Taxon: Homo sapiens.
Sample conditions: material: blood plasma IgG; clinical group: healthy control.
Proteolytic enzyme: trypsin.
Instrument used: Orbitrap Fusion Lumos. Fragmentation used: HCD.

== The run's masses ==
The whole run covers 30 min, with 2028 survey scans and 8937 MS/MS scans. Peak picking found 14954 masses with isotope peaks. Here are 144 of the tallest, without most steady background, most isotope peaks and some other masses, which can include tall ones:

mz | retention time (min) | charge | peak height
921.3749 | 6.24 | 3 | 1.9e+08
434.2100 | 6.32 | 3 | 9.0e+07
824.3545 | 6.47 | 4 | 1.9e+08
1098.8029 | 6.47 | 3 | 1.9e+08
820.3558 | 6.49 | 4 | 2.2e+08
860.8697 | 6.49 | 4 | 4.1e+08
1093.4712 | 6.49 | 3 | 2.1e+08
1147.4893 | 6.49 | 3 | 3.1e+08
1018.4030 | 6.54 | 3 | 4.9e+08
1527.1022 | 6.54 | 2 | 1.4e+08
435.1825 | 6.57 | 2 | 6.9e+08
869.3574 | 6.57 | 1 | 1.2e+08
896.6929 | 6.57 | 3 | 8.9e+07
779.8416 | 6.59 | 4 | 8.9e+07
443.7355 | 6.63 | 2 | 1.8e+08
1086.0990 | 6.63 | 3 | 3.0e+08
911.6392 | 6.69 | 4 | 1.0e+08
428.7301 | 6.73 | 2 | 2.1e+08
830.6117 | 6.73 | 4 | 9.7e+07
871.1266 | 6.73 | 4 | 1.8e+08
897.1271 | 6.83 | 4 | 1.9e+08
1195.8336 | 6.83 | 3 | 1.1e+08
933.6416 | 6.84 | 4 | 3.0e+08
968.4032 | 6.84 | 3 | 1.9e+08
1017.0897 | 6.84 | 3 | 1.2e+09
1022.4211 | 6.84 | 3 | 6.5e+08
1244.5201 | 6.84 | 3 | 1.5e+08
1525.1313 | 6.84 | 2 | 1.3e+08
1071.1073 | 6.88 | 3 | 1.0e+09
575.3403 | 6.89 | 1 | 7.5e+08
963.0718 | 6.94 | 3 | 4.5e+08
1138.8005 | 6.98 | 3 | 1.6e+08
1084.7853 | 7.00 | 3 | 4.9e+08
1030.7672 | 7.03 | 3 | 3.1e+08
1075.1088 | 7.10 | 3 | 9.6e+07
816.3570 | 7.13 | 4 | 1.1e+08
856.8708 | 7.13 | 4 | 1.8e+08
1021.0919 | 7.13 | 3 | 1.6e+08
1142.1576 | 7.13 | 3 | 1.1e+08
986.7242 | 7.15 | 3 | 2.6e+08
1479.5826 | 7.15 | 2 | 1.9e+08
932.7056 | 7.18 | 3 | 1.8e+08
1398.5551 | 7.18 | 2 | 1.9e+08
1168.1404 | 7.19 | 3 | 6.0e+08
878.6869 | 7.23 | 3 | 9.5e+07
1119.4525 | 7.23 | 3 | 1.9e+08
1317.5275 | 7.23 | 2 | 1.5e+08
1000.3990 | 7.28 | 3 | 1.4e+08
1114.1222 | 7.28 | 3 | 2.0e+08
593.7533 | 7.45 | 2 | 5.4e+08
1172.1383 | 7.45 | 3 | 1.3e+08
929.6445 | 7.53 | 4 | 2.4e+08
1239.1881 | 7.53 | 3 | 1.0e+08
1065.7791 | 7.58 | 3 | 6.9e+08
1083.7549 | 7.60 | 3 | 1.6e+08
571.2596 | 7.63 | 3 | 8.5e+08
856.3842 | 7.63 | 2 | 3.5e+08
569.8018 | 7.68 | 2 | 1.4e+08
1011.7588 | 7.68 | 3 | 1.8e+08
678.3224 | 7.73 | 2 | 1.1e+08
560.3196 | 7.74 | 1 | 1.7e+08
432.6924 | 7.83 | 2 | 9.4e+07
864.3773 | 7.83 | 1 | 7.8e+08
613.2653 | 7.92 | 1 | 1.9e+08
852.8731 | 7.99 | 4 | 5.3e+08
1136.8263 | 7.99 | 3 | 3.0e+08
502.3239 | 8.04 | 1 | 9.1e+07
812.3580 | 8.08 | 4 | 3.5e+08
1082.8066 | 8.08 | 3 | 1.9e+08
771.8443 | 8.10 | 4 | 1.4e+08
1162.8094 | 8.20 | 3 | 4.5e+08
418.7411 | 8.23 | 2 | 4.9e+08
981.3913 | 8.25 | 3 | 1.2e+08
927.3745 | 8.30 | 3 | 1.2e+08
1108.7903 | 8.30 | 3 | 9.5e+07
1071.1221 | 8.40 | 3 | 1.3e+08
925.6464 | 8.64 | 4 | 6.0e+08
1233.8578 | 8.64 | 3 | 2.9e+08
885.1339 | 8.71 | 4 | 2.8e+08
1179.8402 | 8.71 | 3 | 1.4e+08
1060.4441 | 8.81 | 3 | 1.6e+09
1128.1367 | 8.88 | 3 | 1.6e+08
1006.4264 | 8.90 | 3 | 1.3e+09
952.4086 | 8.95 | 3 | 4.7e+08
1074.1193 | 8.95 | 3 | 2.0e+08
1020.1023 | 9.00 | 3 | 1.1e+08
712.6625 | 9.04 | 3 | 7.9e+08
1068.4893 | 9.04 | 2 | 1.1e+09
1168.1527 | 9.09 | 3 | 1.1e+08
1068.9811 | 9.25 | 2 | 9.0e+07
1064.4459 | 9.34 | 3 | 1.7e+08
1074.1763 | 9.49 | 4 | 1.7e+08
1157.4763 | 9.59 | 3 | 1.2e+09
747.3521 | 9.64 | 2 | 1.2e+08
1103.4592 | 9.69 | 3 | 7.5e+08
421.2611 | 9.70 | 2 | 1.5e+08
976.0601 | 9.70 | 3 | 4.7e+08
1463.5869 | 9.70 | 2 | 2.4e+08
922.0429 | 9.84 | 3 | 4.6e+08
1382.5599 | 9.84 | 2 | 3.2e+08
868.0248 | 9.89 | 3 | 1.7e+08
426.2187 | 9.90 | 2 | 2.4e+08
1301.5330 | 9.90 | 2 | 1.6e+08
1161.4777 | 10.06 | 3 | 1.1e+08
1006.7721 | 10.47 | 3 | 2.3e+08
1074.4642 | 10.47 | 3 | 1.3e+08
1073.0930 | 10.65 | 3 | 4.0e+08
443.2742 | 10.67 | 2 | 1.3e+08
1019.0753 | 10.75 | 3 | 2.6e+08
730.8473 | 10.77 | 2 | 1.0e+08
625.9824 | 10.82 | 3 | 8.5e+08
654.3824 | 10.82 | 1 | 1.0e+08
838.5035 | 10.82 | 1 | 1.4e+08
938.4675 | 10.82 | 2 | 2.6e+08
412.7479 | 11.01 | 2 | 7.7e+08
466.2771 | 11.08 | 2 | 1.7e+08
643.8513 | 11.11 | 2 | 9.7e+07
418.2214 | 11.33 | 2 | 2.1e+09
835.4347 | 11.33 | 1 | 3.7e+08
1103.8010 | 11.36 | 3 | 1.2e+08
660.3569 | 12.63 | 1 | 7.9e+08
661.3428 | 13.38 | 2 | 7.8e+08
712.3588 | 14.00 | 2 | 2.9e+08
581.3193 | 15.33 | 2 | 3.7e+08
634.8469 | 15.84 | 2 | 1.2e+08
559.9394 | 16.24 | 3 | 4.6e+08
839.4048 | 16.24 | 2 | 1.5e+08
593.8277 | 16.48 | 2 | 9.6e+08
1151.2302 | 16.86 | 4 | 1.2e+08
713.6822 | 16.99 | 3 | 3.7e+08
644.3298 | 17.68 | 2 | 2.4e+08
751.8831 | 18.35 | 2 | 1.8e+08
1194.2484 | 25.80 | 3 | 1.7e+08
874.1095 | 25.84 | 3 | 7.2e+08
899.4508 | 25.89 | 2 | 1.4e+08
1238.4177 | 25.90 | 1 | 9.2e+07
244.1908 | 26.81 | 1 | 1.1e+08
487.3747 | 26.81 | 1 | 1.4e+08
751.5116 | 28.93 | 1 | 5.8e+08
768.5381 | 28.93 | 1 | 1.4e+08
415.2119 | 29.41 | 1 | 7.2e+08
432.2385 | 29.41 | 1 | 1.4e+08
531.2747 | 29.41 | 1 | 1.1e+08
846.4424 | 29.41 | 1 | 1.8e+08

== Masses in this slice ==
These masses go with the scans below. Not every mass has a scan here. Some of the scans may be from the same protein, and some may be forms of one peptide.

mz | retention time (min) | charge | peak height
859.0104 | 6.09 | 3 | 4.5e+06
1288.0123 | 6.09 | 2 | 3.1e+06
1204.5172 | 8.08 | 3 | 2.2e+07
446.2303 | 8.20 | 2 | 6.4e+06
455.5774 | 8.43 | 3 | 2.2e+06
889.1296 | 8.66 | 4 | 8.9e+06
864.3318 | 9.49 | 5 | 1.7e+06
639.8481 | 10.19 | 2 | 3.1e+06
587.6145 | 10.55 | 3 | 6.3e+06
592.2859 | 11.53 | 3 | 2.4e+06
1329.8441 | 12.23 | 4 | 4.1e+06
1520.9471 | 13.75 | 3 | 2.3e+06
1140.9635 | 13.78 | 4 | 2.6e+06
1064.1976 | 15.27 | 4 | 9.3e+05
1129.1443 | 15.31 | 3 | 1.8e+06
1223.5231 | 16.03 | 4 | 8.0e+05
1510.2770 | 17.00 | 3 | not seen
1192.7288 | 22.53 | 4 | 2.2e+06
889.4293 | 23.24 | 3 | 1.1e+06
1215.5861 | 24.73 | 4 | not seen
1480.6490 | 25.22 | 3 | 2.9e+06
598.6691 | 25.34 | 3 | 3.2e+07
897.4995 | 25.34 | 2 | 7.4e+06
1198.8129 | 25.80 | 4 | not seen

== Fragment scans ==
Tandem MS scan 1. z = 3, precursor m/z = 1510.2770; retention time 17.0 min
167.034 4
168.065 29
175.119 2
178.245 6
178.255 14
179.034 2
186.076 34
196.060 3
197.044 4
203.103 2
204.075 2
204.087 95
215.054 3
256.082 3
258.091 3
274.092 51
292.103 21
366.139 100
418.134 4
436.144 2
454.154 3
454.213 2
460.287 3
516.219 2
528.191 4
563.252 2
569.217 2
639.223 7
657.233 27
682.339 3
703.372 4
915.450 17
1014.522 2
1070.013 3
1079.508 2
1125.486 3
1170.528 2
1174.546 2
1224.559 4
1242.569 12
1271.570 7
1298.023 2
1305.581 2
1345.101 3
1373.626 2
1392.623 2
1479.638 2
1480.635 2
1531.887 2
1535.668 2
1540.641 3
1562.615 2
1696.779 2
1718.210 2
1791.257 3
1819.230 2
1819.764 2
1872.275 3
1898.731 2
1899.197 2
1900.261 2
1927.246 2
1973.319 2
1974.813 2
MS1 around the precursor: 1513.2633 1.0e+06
Peak identities: nothing assigned
First choice: no peptide assigned

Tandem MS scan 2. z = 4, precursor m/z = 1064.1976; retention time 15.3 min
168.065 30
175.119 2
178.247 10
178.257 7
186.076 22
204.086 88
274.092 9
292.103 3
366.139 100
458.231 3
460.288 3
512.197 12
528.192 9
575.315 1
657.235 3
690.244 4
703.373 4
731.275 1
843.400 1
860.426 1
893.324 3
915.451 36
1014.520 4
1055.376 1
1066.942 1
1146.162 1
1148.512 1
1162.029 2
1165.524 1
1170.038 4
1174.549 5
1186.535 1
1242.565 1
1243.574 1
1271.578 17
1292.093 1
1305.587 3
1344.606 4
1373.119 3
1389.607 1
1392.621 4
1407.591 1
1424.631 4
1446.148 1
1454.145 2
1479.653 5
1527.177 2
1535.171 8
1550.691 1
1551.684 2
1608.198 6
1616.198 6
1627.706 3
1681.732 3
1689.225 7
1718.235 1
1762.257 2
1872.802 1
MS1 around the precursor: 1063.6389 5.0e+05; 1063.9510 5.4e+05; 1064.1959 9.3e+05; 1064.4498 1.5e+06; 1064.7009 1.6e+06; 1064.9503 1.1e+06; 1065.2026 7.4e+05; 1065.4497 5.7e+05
Peak identities: HexHexNAc = 366.139, HexNAc = 204.086, y8 = 915.451, HexNAc-2H2O = 168.065, HexNAc-H2O = 186.076, Y1++ = 1271.578, HexHexNAcFuc = 512.197, Hex2HexNAc = 528.192, Y4++ = 1535.171, Y5++ = 1616.198, y10 = 1174.549, y13 = 1479.653, Y1+Fuc++ = 1344.606, y9 = 1014.520, y12 = 1392.621, b13 = 1424.631, y6 = 703.373, Y0++ = 1170.038, y4 = 460.288, Y2++ = 1373.119, y11 = 1305.587, y8++ = 458.231, Y3++ = 1454.145, y1 = 175.119, y14 isotope = 1551.684, b8-NH3 = 843.400, y5 = 575.315, y14 = 1550.691, b11 = 1165.524, b13-NH3 = 1407.591, b8 = 860.426, Y2+Fuc++ = 1446.148, b11-NH3 = 1148.512
First choice: GLTFQQNASSMC(cam)VPDQDTAIR carrying about 1915 Da of N-glycan of unsettled composition
Chance of being right: 90%
Protein: Immunoglobulin heavy constant mu (IGHM, P01871) (or a close relative)

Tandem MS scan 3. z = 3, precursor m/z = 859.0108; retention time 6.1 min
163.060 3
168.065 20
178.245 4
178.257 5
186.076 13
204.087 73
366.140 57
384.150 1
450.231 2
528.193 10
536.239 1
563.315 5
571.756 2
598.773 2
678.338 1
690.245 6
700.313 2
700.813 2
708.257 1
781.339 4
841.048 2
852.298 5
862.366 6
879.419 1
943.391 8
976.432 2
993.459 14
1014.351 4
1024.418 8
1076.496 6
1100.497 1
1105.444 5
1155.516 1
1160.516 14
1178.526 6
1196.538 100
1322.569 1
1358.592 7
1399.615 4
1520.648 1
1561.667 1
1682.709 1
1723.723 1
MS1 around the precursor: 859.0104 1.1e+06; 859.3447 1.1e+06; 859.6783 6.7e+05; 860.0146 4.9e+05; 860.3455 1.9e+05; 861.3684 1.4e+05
Peak identities: Y1 = 1196.538, HexNAc = 204.087, HexHexNAc = 366.140, HexNAc-2H2O = 168.065, Y0 = 993.459, HexNAc-H2O = 186.076, Hex2HexNAc = 528.193, Y5++ = 943.391, Y4++ = 862.366, y5 = 563.315, Y2 = 1399.615, Y3++ = 781.339, Y2++ isotope = 700.813, Y2++ = 700.313, y4 = 450.231, Y1++ = 598.773, Y4 = 1723.723, Y3 = 1561.667, y8 = 879.419, y6 = 678.338
First choice: N(HexNAc3Hex6)NSDISSTR
Chance of being right: 90%
Protein: Immunoglobulin heavy constant mu (IGHM, P01871)

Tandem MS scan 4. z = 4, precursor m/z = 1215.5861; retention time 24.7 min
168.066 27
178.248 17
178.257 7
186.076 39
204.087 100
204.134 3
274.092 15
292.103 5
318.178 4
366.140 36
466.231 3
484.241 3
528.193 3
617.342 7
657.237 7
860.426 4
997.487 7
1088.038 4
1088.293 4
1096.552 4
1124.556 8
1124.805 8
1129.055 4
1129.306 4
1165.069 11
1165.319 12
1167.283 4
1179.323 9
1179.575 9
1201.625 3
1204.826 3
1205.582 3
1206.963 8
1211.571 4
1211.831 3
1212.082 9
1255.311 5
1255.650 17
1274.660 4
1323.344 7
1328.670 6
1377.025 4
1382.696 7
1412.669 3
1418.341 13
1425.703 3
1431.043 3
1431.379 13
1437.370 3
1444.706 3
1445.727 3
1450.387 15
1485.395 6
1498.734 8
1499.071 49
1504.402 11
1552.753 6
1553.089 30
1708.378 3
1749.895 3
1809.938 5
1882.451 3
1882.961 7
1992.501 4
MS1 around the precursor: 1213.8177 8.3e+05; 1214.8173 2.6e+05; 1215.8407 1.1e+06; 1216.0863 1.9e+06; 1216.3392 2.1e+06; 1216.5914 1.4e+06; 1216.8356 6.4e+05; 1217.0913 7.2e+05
Peak identities: nothing assigned
First choice: unidentified

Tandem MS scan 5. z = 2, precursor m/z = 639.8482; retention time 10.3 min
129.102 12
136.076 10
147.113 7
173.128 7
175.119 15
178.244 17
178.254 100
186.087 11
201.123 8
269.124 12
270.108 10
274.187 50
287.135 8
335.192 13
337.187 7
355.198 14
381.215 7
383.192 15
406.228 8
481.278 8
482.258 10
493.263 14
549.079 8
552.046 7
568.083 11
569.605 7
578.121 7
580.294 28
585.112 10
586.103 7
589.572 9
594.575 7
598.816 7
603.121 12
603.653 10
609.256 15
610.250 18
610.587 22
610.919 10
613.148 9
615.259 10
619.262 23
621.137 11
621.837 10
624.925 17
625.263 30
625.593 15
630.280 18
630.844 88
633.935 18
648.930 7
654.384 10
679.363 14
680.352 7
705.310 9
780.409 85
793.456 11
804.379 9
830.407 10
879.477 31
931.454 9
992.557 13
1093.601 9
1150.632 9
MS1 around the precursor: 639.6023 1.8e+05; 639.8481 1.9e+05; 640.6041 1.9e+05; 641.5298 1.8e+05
Peak identities: prec-H2O++ = 630.844, y8 = 780.409, y9 = 879.477, y6 = 580.294, b4-NH3 = 383.192, y7 = 679.363, y5 = 493.263, y3 = 335.192, y10 = 992.557, b3-H2O = 269.124, y1-H2O = 129.102, b2 = 186.087, b3-NH3 = 270.108, b5-NH3 = 482.258, y11 = 1093.601, y12 = 1150.632, y4 = 406.228, b5-H2O = 481.278, b3 = 287.135, y1 = 147.113
First choice: QGTLVTVSSASTK
Chance of being right: 99%
Protein: Immunoglobulin gamma-1 heavy chain (P0DOX5)

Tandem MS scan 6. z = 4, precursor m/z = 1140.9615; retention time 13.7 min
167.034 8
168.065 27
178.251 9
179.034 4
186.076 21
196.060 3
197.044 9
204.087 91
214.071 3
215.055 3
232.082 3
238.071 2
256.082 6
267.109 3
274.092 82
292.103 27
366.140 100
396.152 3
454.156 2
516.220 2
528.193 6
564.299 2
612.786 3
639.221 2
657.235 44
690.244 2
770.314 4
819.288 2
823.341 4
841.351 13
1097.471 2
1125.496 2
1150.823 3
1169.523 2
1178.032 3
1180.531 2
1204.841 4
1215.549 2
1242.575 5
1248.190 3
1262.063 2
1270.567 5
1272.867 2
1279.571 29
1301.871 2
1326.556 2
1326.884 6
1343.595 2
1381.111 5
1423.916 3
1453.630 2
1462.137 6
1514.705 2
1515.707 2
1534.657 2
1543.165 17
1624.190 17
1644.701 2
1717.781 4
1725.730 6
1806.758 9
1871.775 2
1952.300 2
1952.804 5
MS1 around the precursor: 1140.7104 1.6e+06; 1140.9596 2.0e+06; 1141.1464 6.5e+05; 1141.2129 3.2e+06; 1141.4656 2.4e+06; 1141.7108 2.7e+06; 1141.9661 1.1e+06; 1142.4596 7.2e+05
Peak identities: HexHexNAc = 366.140, HexNAc = 204.087, NeuAc-H2O = 274.092, HexHexNAcNeuAc = 657.235, Y1++ = 1279.571, HexNAc-2H2O = 168.065, NeuAc = 292.103, HexNAc-H2O = 186.076, Y4++ = 1543.165, Y5++ = 1624.190, b7 = 841.351, Hex2HexNAc = 528.193, Y3++ = 1462.137, Y2++ = 1381.111, b7-H2O = 823.341, b6 = 770.314, b3 = 396.152, b2 = 267.109, Y0++ = 1178.032, y13 isotope = 1515.707, y5 = 564.299, y13 = 1514.705, b10 = 1180.531, b11 = 1343.595, b5-H2O = 639.221
First choice: EHETC(cam)LAPELYNGN(HexNAc4Hex5NeuAc2)YSTTQK as its M+1 isotope
Chance of being right: 90%
Protein: Coagulation factor XIII B chain (F13B, P05160)

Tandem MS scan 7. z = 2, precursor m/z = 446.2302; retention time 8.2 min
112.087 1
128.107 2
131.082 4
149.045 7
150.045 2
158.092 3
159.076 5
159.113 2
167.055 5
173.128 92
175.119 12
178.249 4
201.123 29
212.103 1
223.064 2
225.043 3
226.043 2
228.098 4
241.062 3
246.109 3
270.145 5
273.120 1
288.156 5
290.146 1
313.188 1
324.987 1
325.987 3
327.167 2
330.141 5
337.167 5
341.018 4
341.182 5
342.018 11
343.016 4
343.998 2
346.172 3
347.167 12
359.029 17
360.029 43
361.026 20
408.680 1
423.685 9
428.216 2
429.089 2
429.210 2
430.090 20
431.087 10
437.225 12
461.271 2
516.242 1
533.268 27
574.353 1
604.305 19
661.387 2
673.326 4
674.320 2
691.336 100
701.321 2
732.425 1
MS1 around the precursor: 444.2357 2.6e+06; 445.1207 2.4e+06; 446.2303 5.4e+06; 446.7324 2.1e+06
Peak identities: y7 = 691.336, a2 = 173.128, b2 = 201.123, y5 = 533.268, y6 = 604.305, y3 = 347.167, prec-H2O++ = 437.225, y1 = 175.119, b3 = 288.156, int. SA = 159.076, b3-H2O = 270.145, y3-NH3 = 330.141, b4-H2O = 341.182, y7-H2O++ = 337.167, int. SAS-H2O = 228.098, int. SA-CO = 131.082, y7-H2O = 673.326, int. SAS = 246.109, y7++ = 346.172, y1-NH3 = 158.092, y4-NH3 = 429.210, b5-H2O = 428.216, y2-NH3 = 273.120, imm(R-NH3) = 112.087, y5-NH3 = 516.242, y2 = 290.146
First choice: SLSASVGDR
Chance of being right: 99%
Protein: Immunoglobulin kappa variable 1-39 (IGKV1-39, P01597) (or a close relative)

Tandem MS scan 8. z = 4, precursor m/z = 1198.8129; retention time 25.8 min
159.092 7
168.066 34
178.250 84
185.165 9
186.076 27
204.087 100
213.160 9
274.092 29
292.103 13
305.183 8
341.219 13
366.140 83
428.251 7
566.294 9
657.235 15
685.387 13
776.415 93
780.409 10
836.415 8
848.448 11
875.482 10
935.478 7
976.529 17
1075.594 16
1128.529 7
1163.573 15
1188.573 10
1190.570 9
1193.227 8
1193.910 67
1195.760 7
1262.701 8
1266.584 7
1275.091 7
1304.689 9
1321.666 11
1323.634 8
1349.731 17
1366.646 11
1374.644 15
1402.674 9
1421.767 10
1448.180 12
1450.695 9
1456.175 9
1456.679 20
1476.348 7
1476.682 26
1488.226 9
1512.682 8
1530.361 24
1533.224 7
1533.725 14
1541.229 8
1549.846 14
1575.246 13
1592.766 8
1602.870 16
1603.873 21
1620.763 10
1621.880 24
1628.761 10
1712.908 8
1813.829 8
Peak identities: nothing assigned
First choice: no peptide assigned

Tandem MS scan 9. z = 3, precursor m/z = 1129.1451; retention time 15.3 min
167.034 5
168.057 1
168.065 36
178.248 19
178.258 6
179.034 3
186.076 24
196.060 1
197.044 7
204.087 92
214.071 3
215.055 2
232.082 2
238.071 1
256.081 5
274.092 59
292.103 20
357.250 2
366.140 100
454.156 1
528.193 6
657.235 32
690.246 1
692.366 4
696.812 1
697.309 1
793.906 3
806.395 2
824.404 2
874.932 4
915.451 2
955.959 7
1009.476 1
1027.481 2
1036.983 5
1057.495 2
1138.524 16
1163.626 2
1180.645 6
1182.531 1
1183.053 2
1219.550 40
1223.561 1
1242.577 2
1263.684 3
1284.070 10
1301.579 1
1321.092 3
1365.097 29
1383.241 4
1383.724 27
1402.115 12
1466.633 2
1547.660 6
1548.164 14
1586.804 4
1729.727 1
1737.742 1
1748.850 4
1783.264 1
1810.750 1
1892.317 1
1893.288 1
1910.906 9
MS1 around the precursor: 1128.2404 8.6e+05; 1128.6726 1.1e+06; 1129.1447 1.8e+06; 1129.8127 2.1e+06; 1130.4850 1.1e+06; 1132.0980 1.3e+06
Peak identities: nothing assigned
First choice: no confident match

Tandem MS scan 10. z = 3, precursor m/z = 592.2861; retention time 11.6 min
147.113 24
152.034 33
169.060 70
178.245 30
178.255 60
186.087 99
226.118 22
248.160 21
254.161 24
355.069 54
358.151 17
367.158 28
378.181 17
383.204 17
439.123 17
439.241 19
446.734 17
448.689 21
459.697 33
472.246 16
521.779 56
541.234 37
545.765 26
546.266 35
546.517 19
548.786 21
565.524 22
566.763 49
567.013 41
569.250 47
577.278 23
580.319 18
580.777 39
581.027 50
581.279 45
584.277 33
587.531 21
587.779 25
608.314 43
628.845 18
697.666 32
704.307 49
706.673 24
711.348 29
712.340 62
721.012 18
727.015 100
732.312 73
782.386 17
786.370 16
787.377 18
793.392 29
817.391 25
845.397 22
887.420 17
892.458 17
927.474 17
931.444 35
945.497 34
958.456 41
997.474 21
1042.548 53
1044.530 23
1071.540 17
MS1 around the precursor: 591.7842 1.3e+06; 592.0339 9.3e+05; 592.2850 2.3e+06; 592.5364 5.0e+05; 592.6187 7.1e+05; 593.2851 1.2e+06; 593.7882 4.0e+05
Peak identities: y5 = 704.307, b9 = 958.456, y6 = 817.391, y1 = 147.113, y13++ = 787.377, y3 = 378.181, b10 = 1071.540, b8 = 887.420, b7 = 786.370
First choice: NSLRAEDTALYYC(cam)AK
Chance of being right: 90%
Protein: Immunoglobulin heavy variable 3-43D (IGHV3-43D, P0DP04) (or a close relative)

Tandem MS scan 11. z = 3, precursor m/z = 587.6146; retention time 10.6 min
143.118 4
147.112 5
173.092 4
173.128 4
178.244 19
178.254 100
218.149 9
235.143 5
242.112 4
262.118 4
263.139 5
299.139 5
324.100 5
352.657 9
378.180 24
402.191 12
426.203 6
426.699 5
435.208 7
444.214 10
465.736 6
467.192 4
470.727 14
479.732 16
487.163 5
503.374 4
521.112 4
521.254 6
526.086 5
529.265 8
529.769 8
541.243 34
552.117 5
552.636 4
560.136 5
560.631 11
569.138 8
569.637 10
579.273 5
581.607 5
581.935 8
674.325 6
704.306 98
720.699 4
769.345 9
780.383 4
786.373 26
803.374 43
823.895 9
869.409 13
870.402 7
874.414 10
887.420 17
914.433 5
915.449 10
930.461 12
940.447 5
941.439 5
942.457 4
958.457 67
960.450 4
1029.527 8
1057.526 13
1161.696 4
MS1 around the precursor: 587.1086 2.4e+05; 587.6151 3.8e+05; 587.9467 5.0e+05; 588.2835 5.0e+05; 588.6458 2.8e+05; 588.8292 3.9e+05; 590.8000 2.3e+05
Peak identities: y5 = 704.306, b9 = 958.457, y6 = 803.374, y4 = 541.243, b7 = 786.373, y3 = 378.180, b8 = 887.420, b9++ = 479.732, b9-H2O++ = 470.727, b8-H2O = 869.409, b10 = 1057.526, a9 = 930.461, y6++ = 402.191, b8++ = 444.214, y7 = 874.414, y5++ = 352.657, b7-NH3 = 769.345, y14++ = 823.895, y2 = 218.149, b10++ isotope = 529.769, prec-NH3+++ = 581.935, a10 = 1029.527, b10++ = 529.265, b8-H2O++ = 435.208, b8-NH3 = 870.402, int. VYY = 426.203, int. YYC(cam) = 487.163, y1 = 147.112, b9-H2O = 940.447, int. YC(cam) = 324.100, b5-NH3++ = 263.139, prec-H2O+++ = 581.607, b9-NH3 = 941.439, y13++ = 780.383, int. TA = 173.092
First choice: NSLRAEDTAVYYC(cam)AK
Chance of being right: 99%
Protein: Immunoglobulin heavy variable 3-23 (IGHV3-23, P01764) (or a close relative)

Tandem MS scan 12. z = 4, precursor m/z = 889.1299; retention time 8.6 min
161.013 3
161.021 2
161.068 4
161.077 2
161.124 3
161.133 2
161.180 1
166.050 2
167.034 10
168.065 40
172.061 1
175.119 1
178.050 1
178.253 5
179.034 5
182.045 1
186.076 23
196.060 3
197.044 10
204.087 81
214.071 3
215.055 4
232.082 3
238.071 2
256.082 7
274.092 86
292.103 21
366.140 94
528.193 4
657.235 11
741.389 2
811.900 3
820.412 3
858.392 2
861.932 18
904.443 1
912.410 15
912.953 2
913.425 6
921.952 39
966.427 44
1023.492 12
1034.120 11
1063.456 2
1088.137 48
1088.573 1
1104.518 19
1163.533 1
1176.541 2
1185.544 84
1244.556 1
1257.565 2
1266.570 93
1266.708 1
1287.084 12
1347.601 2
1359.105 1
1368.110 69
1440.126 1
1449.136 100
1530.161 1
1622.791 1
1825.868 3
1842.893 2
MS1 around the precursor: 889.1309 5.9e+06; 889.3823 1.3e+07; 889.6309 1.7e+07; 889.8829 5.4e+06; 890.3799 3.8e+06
Peak identities: nothing assigned
First choice: no confident match

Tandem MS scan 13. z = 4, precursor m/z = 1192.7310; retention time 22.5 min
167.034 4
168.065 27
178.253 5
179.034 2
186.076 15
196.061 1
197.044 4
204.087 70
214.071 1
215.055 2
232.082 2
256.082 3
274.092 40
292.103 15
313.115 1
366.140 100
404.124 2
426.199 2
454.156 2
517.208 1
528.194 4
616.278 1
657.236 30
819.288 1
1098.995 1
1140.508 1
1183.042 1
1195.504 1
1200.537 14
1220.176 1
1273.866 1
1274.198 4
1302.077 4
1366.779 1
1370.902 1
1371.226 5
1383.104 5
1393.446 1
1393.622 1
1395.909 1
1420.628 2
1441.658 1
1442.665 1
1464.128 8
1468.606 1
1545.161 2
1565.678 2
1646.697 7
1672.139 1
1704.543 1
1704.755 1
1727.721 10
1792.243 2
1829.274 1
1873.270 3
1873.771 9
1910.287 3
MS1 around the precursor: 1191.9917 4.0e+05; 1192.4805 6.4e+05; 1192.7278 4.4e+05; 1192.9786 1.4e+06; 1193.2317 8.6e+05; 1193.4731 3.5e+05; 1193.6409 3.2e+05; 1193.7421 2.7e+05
Peak identities: nothing assigned
First choice: no confident match

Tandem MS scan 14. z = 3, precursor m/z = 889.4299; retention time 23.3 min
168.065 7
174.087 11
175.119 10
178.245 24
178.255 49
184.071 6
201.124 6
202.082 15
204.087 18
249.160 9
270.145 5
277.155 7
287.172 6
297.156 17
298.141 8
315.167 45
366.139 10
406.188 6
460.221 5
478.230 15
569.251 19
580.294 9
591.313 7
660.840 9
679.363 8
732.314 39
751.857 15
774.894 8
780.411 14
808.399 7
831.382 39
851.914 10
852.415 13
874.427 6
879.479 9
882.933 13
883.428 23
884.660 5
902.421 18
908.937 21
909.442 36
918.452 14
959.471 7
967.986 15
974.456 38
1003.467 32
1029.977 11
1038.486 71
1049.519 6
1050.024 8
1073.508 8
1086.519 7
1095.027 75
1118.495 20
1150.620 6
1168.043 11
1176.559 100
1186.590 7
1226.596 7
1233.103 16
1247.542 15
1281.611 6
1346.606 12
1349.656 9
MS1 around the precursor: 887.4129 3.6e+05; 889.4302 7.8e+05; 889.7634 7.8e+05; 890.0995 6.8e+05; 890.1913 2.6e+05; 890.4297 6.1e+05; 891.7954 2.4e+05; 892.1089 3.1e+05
Peak identities: int. NSL = 315.167, y6 = 831.382, y5 = 732.314, b16-H2O++ = 909.442, y8 = 1003.467, prec-H2O+++ = 883.428, y9 = 1118.495, y4 = 569.251, y7 = 902.421, int. NSL-H2O = 297.156, b17++ = 967.986, y10 = 1247.542, b16++ = 918.452, b15++ = 882.933, y1 = 175.119, b18++ isotope = 1050.024, b13++ = 774.894, b17-NH3++ = 959.471, b18++ = 1049.519, y3 = 406.188, b15-NH3++ = 874.427
First choice: NTLYLQMNSLR(me)AEDTAVYYC(cam)AR
Chance of being right: 25%
Other possibilities: NTLYLQMNSLRAE(me)DTAVYYC(cam)AR [5%]
Protein: Immunoglobulin heavy variable 3-53 (IGHV3-53, P01767) (or a close relative), if the peptide is right

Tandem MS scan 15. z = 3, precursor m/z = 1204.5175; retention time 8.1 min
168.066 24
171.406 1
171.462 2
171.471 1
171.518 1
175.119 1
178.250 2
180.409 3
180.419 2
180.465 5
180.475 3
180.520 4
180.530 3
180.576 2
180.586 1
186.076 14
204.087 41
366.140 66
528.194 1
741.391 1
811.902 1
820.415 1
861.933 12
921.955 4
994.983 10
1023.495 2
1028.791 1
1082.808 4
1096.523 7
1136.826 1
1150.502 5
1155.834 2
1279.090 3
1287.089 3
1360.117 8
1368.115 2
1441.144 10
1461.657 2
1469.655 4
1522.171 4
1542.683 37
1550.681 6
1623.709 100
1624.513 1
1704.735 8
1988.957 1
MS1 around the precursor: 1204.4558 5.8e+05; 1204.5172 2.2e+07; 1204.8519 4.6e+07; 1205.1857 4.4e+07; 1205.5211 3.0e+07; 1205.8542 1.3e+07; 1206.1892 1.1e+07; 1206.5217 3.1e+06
Peak identities: nothing assigned
First choice: unknown

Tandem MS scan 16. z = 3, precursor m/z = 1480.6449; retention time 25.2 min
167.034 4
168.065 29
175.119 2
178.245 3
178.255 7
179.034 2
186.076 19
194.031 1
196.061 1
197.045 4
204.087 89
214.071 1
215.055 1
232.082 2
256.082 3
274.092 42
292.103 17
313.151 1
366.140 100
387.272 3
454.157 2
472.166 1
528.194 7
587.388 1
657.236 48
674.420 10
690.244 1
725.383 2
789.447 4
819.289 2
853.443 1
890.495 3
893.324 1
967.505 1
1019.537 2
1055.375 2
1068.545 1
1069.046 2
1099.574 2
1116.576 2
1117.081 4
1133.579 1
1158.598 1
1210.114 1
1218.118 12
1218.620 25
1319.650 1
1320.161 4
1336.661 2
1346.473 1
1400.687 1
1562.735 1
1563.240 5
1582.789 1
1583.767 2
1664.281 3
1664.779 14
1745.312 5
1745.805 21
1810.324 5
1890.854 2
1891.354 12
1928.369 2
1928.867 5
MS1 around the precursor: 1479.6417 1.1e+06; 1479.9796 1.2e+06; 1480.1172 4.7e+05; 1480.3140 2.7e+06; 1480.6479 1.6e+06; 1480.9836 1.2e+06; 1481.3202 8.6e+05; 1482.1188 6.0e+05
Peak identities: HexHexNAc = 366.140, HexNAc = 204.087, HexHexNAcNeuAc = 657.236, NeuAc-H2O = 274.092, HexNAc-2H2O = 168.065, Y1++ isotope = 1218.620, HexNAc-H2O = 186.076, NeuAc = 292.103, Y1++ = 1218.118, y6 = 674.420, Hex2HexNAc = 528.194, Y0++ isotope = 1117.081, y7 = 789.447, y8 = 890.495, y3 = 387.272, Y0++ = 1116.576, y9 = 1019.537, y1 = 175.119, b10 = 1099.574, b7 = 725.383, Y5++ = 1562.735, y5 = 587.388, y10 = 1133.579, Y3++ = 1400.687, int. PTN = 313.151, b8 = 853.443, Y2++ = 1319.650
First choice: LDAPTNLQFVNETDSTVLVR with an N-glycan of about 2206 Da, composition not settled, taking the precursor as the M+2 isotope peak
Chance of being right: 90%
Protein: Fibronectin (FN1, P02751)

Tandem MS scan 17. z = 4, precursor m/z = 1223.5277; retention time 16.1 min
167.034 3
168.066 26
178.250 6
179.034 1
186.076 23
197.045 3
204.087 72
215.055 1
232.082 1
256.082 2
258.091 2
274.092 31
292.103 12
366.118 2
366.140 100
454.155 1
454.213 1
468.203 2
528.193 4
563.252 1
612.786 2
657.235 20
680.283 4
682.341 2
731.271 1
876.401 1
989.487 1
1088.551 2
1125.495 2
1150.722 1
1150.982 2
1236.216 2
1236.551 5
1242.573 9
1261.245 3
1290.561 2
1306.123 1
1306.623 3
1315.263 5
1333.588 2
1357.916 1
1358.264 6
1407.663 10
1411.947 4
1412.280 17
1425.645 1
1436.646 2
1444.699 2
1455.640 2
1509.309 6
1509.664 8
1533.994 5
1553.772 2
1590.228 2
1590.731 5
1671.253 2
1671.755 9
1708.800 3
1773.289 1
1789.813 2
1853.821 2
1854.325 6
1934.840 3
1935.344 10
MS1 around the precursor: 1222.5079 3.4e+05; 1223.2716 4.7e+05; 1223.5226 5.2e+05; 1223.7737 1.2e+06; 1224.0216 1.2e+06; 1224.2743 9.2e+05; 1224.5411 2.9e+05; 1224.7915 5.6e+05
Peak identities: HexHexNAc = 366.140, HexNAc = 204.087, NeuAc-H2O = 274.092, HexNAc-2H2O = 168.066, HexNAc-H2O = 186.076, HexHexNAcNeuAc = 657.235, NeuAc = 292.103, Y1++ = 1407.663, b12-NH3 = 1242.573, Y4++ isotope = 1671.755, Y3++ isotope = 1590.731, Hex2HexNAc = 528.193, b6 = 680.283, Y0++ isotope = 1306.623, Y4++ = 1671.253, Y3++ = 1590.228, b4 = 468.203, b10 = 1088.551, b18 = 1853.821, int. C(cam)P = 258.091, b8 = 876.401, b9 = 989.487, Y0++ = 1306.123
First choice: LGHC(cam)PDPVLVNGEFSSSGPVN(HexNAc5Hex6NeuAc1)VSDK as its M+1 isotope
Chance of being right: 90%
Protein: C4b-binding protein beta chain (C4BPB, P20851)

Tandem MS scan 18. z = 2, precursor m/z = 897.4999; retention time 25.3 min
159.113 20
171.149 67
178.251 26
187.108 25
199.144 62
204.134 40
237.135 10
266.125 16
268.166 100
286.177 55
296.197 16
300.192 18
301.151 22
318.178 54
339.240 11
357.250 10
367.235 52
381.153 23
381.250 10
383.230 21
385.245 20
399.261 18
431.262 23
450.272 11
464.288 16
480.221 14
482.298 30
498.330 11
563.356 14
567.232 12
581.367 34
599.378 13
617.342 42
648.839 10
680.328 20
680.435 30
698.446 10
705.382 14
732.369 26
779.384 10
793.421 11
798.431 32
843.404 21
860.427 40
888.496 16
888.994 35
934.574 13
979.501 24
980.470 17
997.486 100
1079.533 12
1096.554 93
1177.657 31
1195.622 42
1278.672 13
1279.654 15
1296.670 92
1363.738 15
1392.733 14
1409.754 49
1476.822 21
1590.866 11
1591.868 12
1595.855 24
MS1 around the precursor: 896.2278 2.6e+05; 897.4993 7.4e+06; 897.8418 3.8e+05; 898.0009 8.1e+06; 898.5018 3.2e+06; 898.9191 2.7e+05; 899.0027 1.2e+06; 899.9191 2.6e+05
Peak identities: y8 = 997.486, b3-H2O = 268.166, y9 = 1096.554, y11 = 1296.670, a2 = 171.149, b2 = 199.144, b3 = 286.177, y3 = 318.178, b4-H2O = 367.235, y12 = 1409.754, y10 = 1195.622, y5 = 617.342, y2 = 204.134, y7 = 860.427, prec-NH3++ = 888.994, b6-H2O = 581.367, y14++ = 798.431, b11 = 1177.657, b7-H2O = 680.435, y6 = 732.369, y2-NH3 = 187.108, y14 = 1595.855, y4 = 431.262, int. HQD = 381.153, y3-NH3 = 301.151, b13 = 1476.822, y7-NH3 = 843.404, b4 = 385.245, int. SVL = 300.192, int. VSVL = 399.261, int. HQ = 266.125, prec-H2O++ = 888.496, y11-NH3 = 1279.654, b12 = 1363.738, y12++ = 705.382, int. VHQD = 480.221, y12-NH3 = 1392.733, b6 = 599.378, b9 = 934.574, y11-H2O = 1278.672, b14 isotope = 1591.868, y9-NH3 = 1079.533, int. HQDW = 567.232, b14 = 1590.866, b5 = 498.330, y11++ = 648.839, a4 = 357.250, b7 = 698.446, int. VH = 237.135
First choice: VVSVLTVVHQDWLNGK
Chance of being right: 99%
Protein: Immunoglobulin heavy constant gamma 2 (IGHG2, P01859)

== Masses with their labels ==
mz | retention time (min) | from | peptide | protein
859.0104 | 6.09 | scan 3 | N(HexNAc3Hex6)NSDISSTR | IGHM
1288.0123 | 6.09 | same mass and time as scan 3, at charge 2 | N(HexNAc3Hex6)NSDISSTR | IGHM
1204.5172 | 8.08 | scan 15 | no label | -
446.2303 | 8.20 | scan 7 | SLSASVGDR | IGKV1-39 (or a close relative)
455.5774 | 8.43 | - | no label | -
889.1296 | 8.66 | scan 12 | no label | -
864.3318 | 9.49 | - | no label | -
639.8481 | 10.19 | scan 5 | QGTLVTVSSASTK | Immunoglobulin gamma-1 heavy chain (P0DOX5)
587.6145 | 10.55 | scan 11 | NSLRAEDTAVYYC(cam)AK | IGHV3-23 (or a close relative)
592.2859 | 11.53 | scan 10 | NSLRAEDTALYYC(cam)AK | IGHV3-43D (or a close relative)
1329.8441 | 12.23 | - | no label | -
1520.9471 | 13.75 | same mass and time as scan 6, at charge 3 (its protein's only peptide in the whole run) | EHETC(cam)LAPELYNGN(HexNAc4Hex5NeuAc2)YSTTQK as its M+1 isotope | F13B (rests on one peptide)
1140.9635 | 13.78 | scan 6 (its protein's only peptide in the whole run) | EHETC(cam)LAPELYNGN(HexNAc4Hex5NeuAc2)YSTTQK as its M+1 isotope | F13B (rests on one peptide)
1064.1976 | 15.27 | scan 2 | GLTFQQNASSMC(cam)VPDQDTAIR, glycosylated (about 1915 Da of glycan, composition uncertain) | IGHM (or a close relative)
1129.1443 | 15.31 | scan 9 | no label | -
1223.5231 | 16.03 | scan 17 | LGHC(cam)PDPVLVNGEFSSSGPVN(HexNAc5Hex6NeuAc1)VSDK as its M+1 isotope | C4BPB
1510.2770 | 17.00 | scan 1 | no label | -
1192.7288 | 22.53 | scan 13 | no label | -
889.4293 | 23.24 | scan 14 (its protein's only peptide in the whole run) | NTLYLQMNSLR(me)AEDTAVYYC(cam)AR (only a guess) | IGHV3-53 (or a close relative), if the peptide is right (rests on one peptide)
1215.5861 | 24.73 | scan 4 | no label | -
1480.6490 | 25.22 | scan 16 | LDAPTNLQFVNETDSTVLVR plus an N-glycan near 2206 Da; its composition is open, taking the precursor as the M+2 isotope peak | FN1
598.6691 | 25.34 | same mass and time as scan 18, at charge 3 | VVSVLTVVHQDWLNGK | IGHG2
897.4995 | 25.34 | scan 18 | VVSVLTVVHQDWLNGK | IGHG2
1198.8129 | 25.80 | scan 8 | no label | -

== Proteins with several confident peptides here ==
- Scans 2 and 3: 2 peptides of Immunoglobulin heavy constant mu (IGHM, P01871). These scans cover residues 46-54 and 203-223 of its 474 residues. 1 of the peptides could also come from a close relative.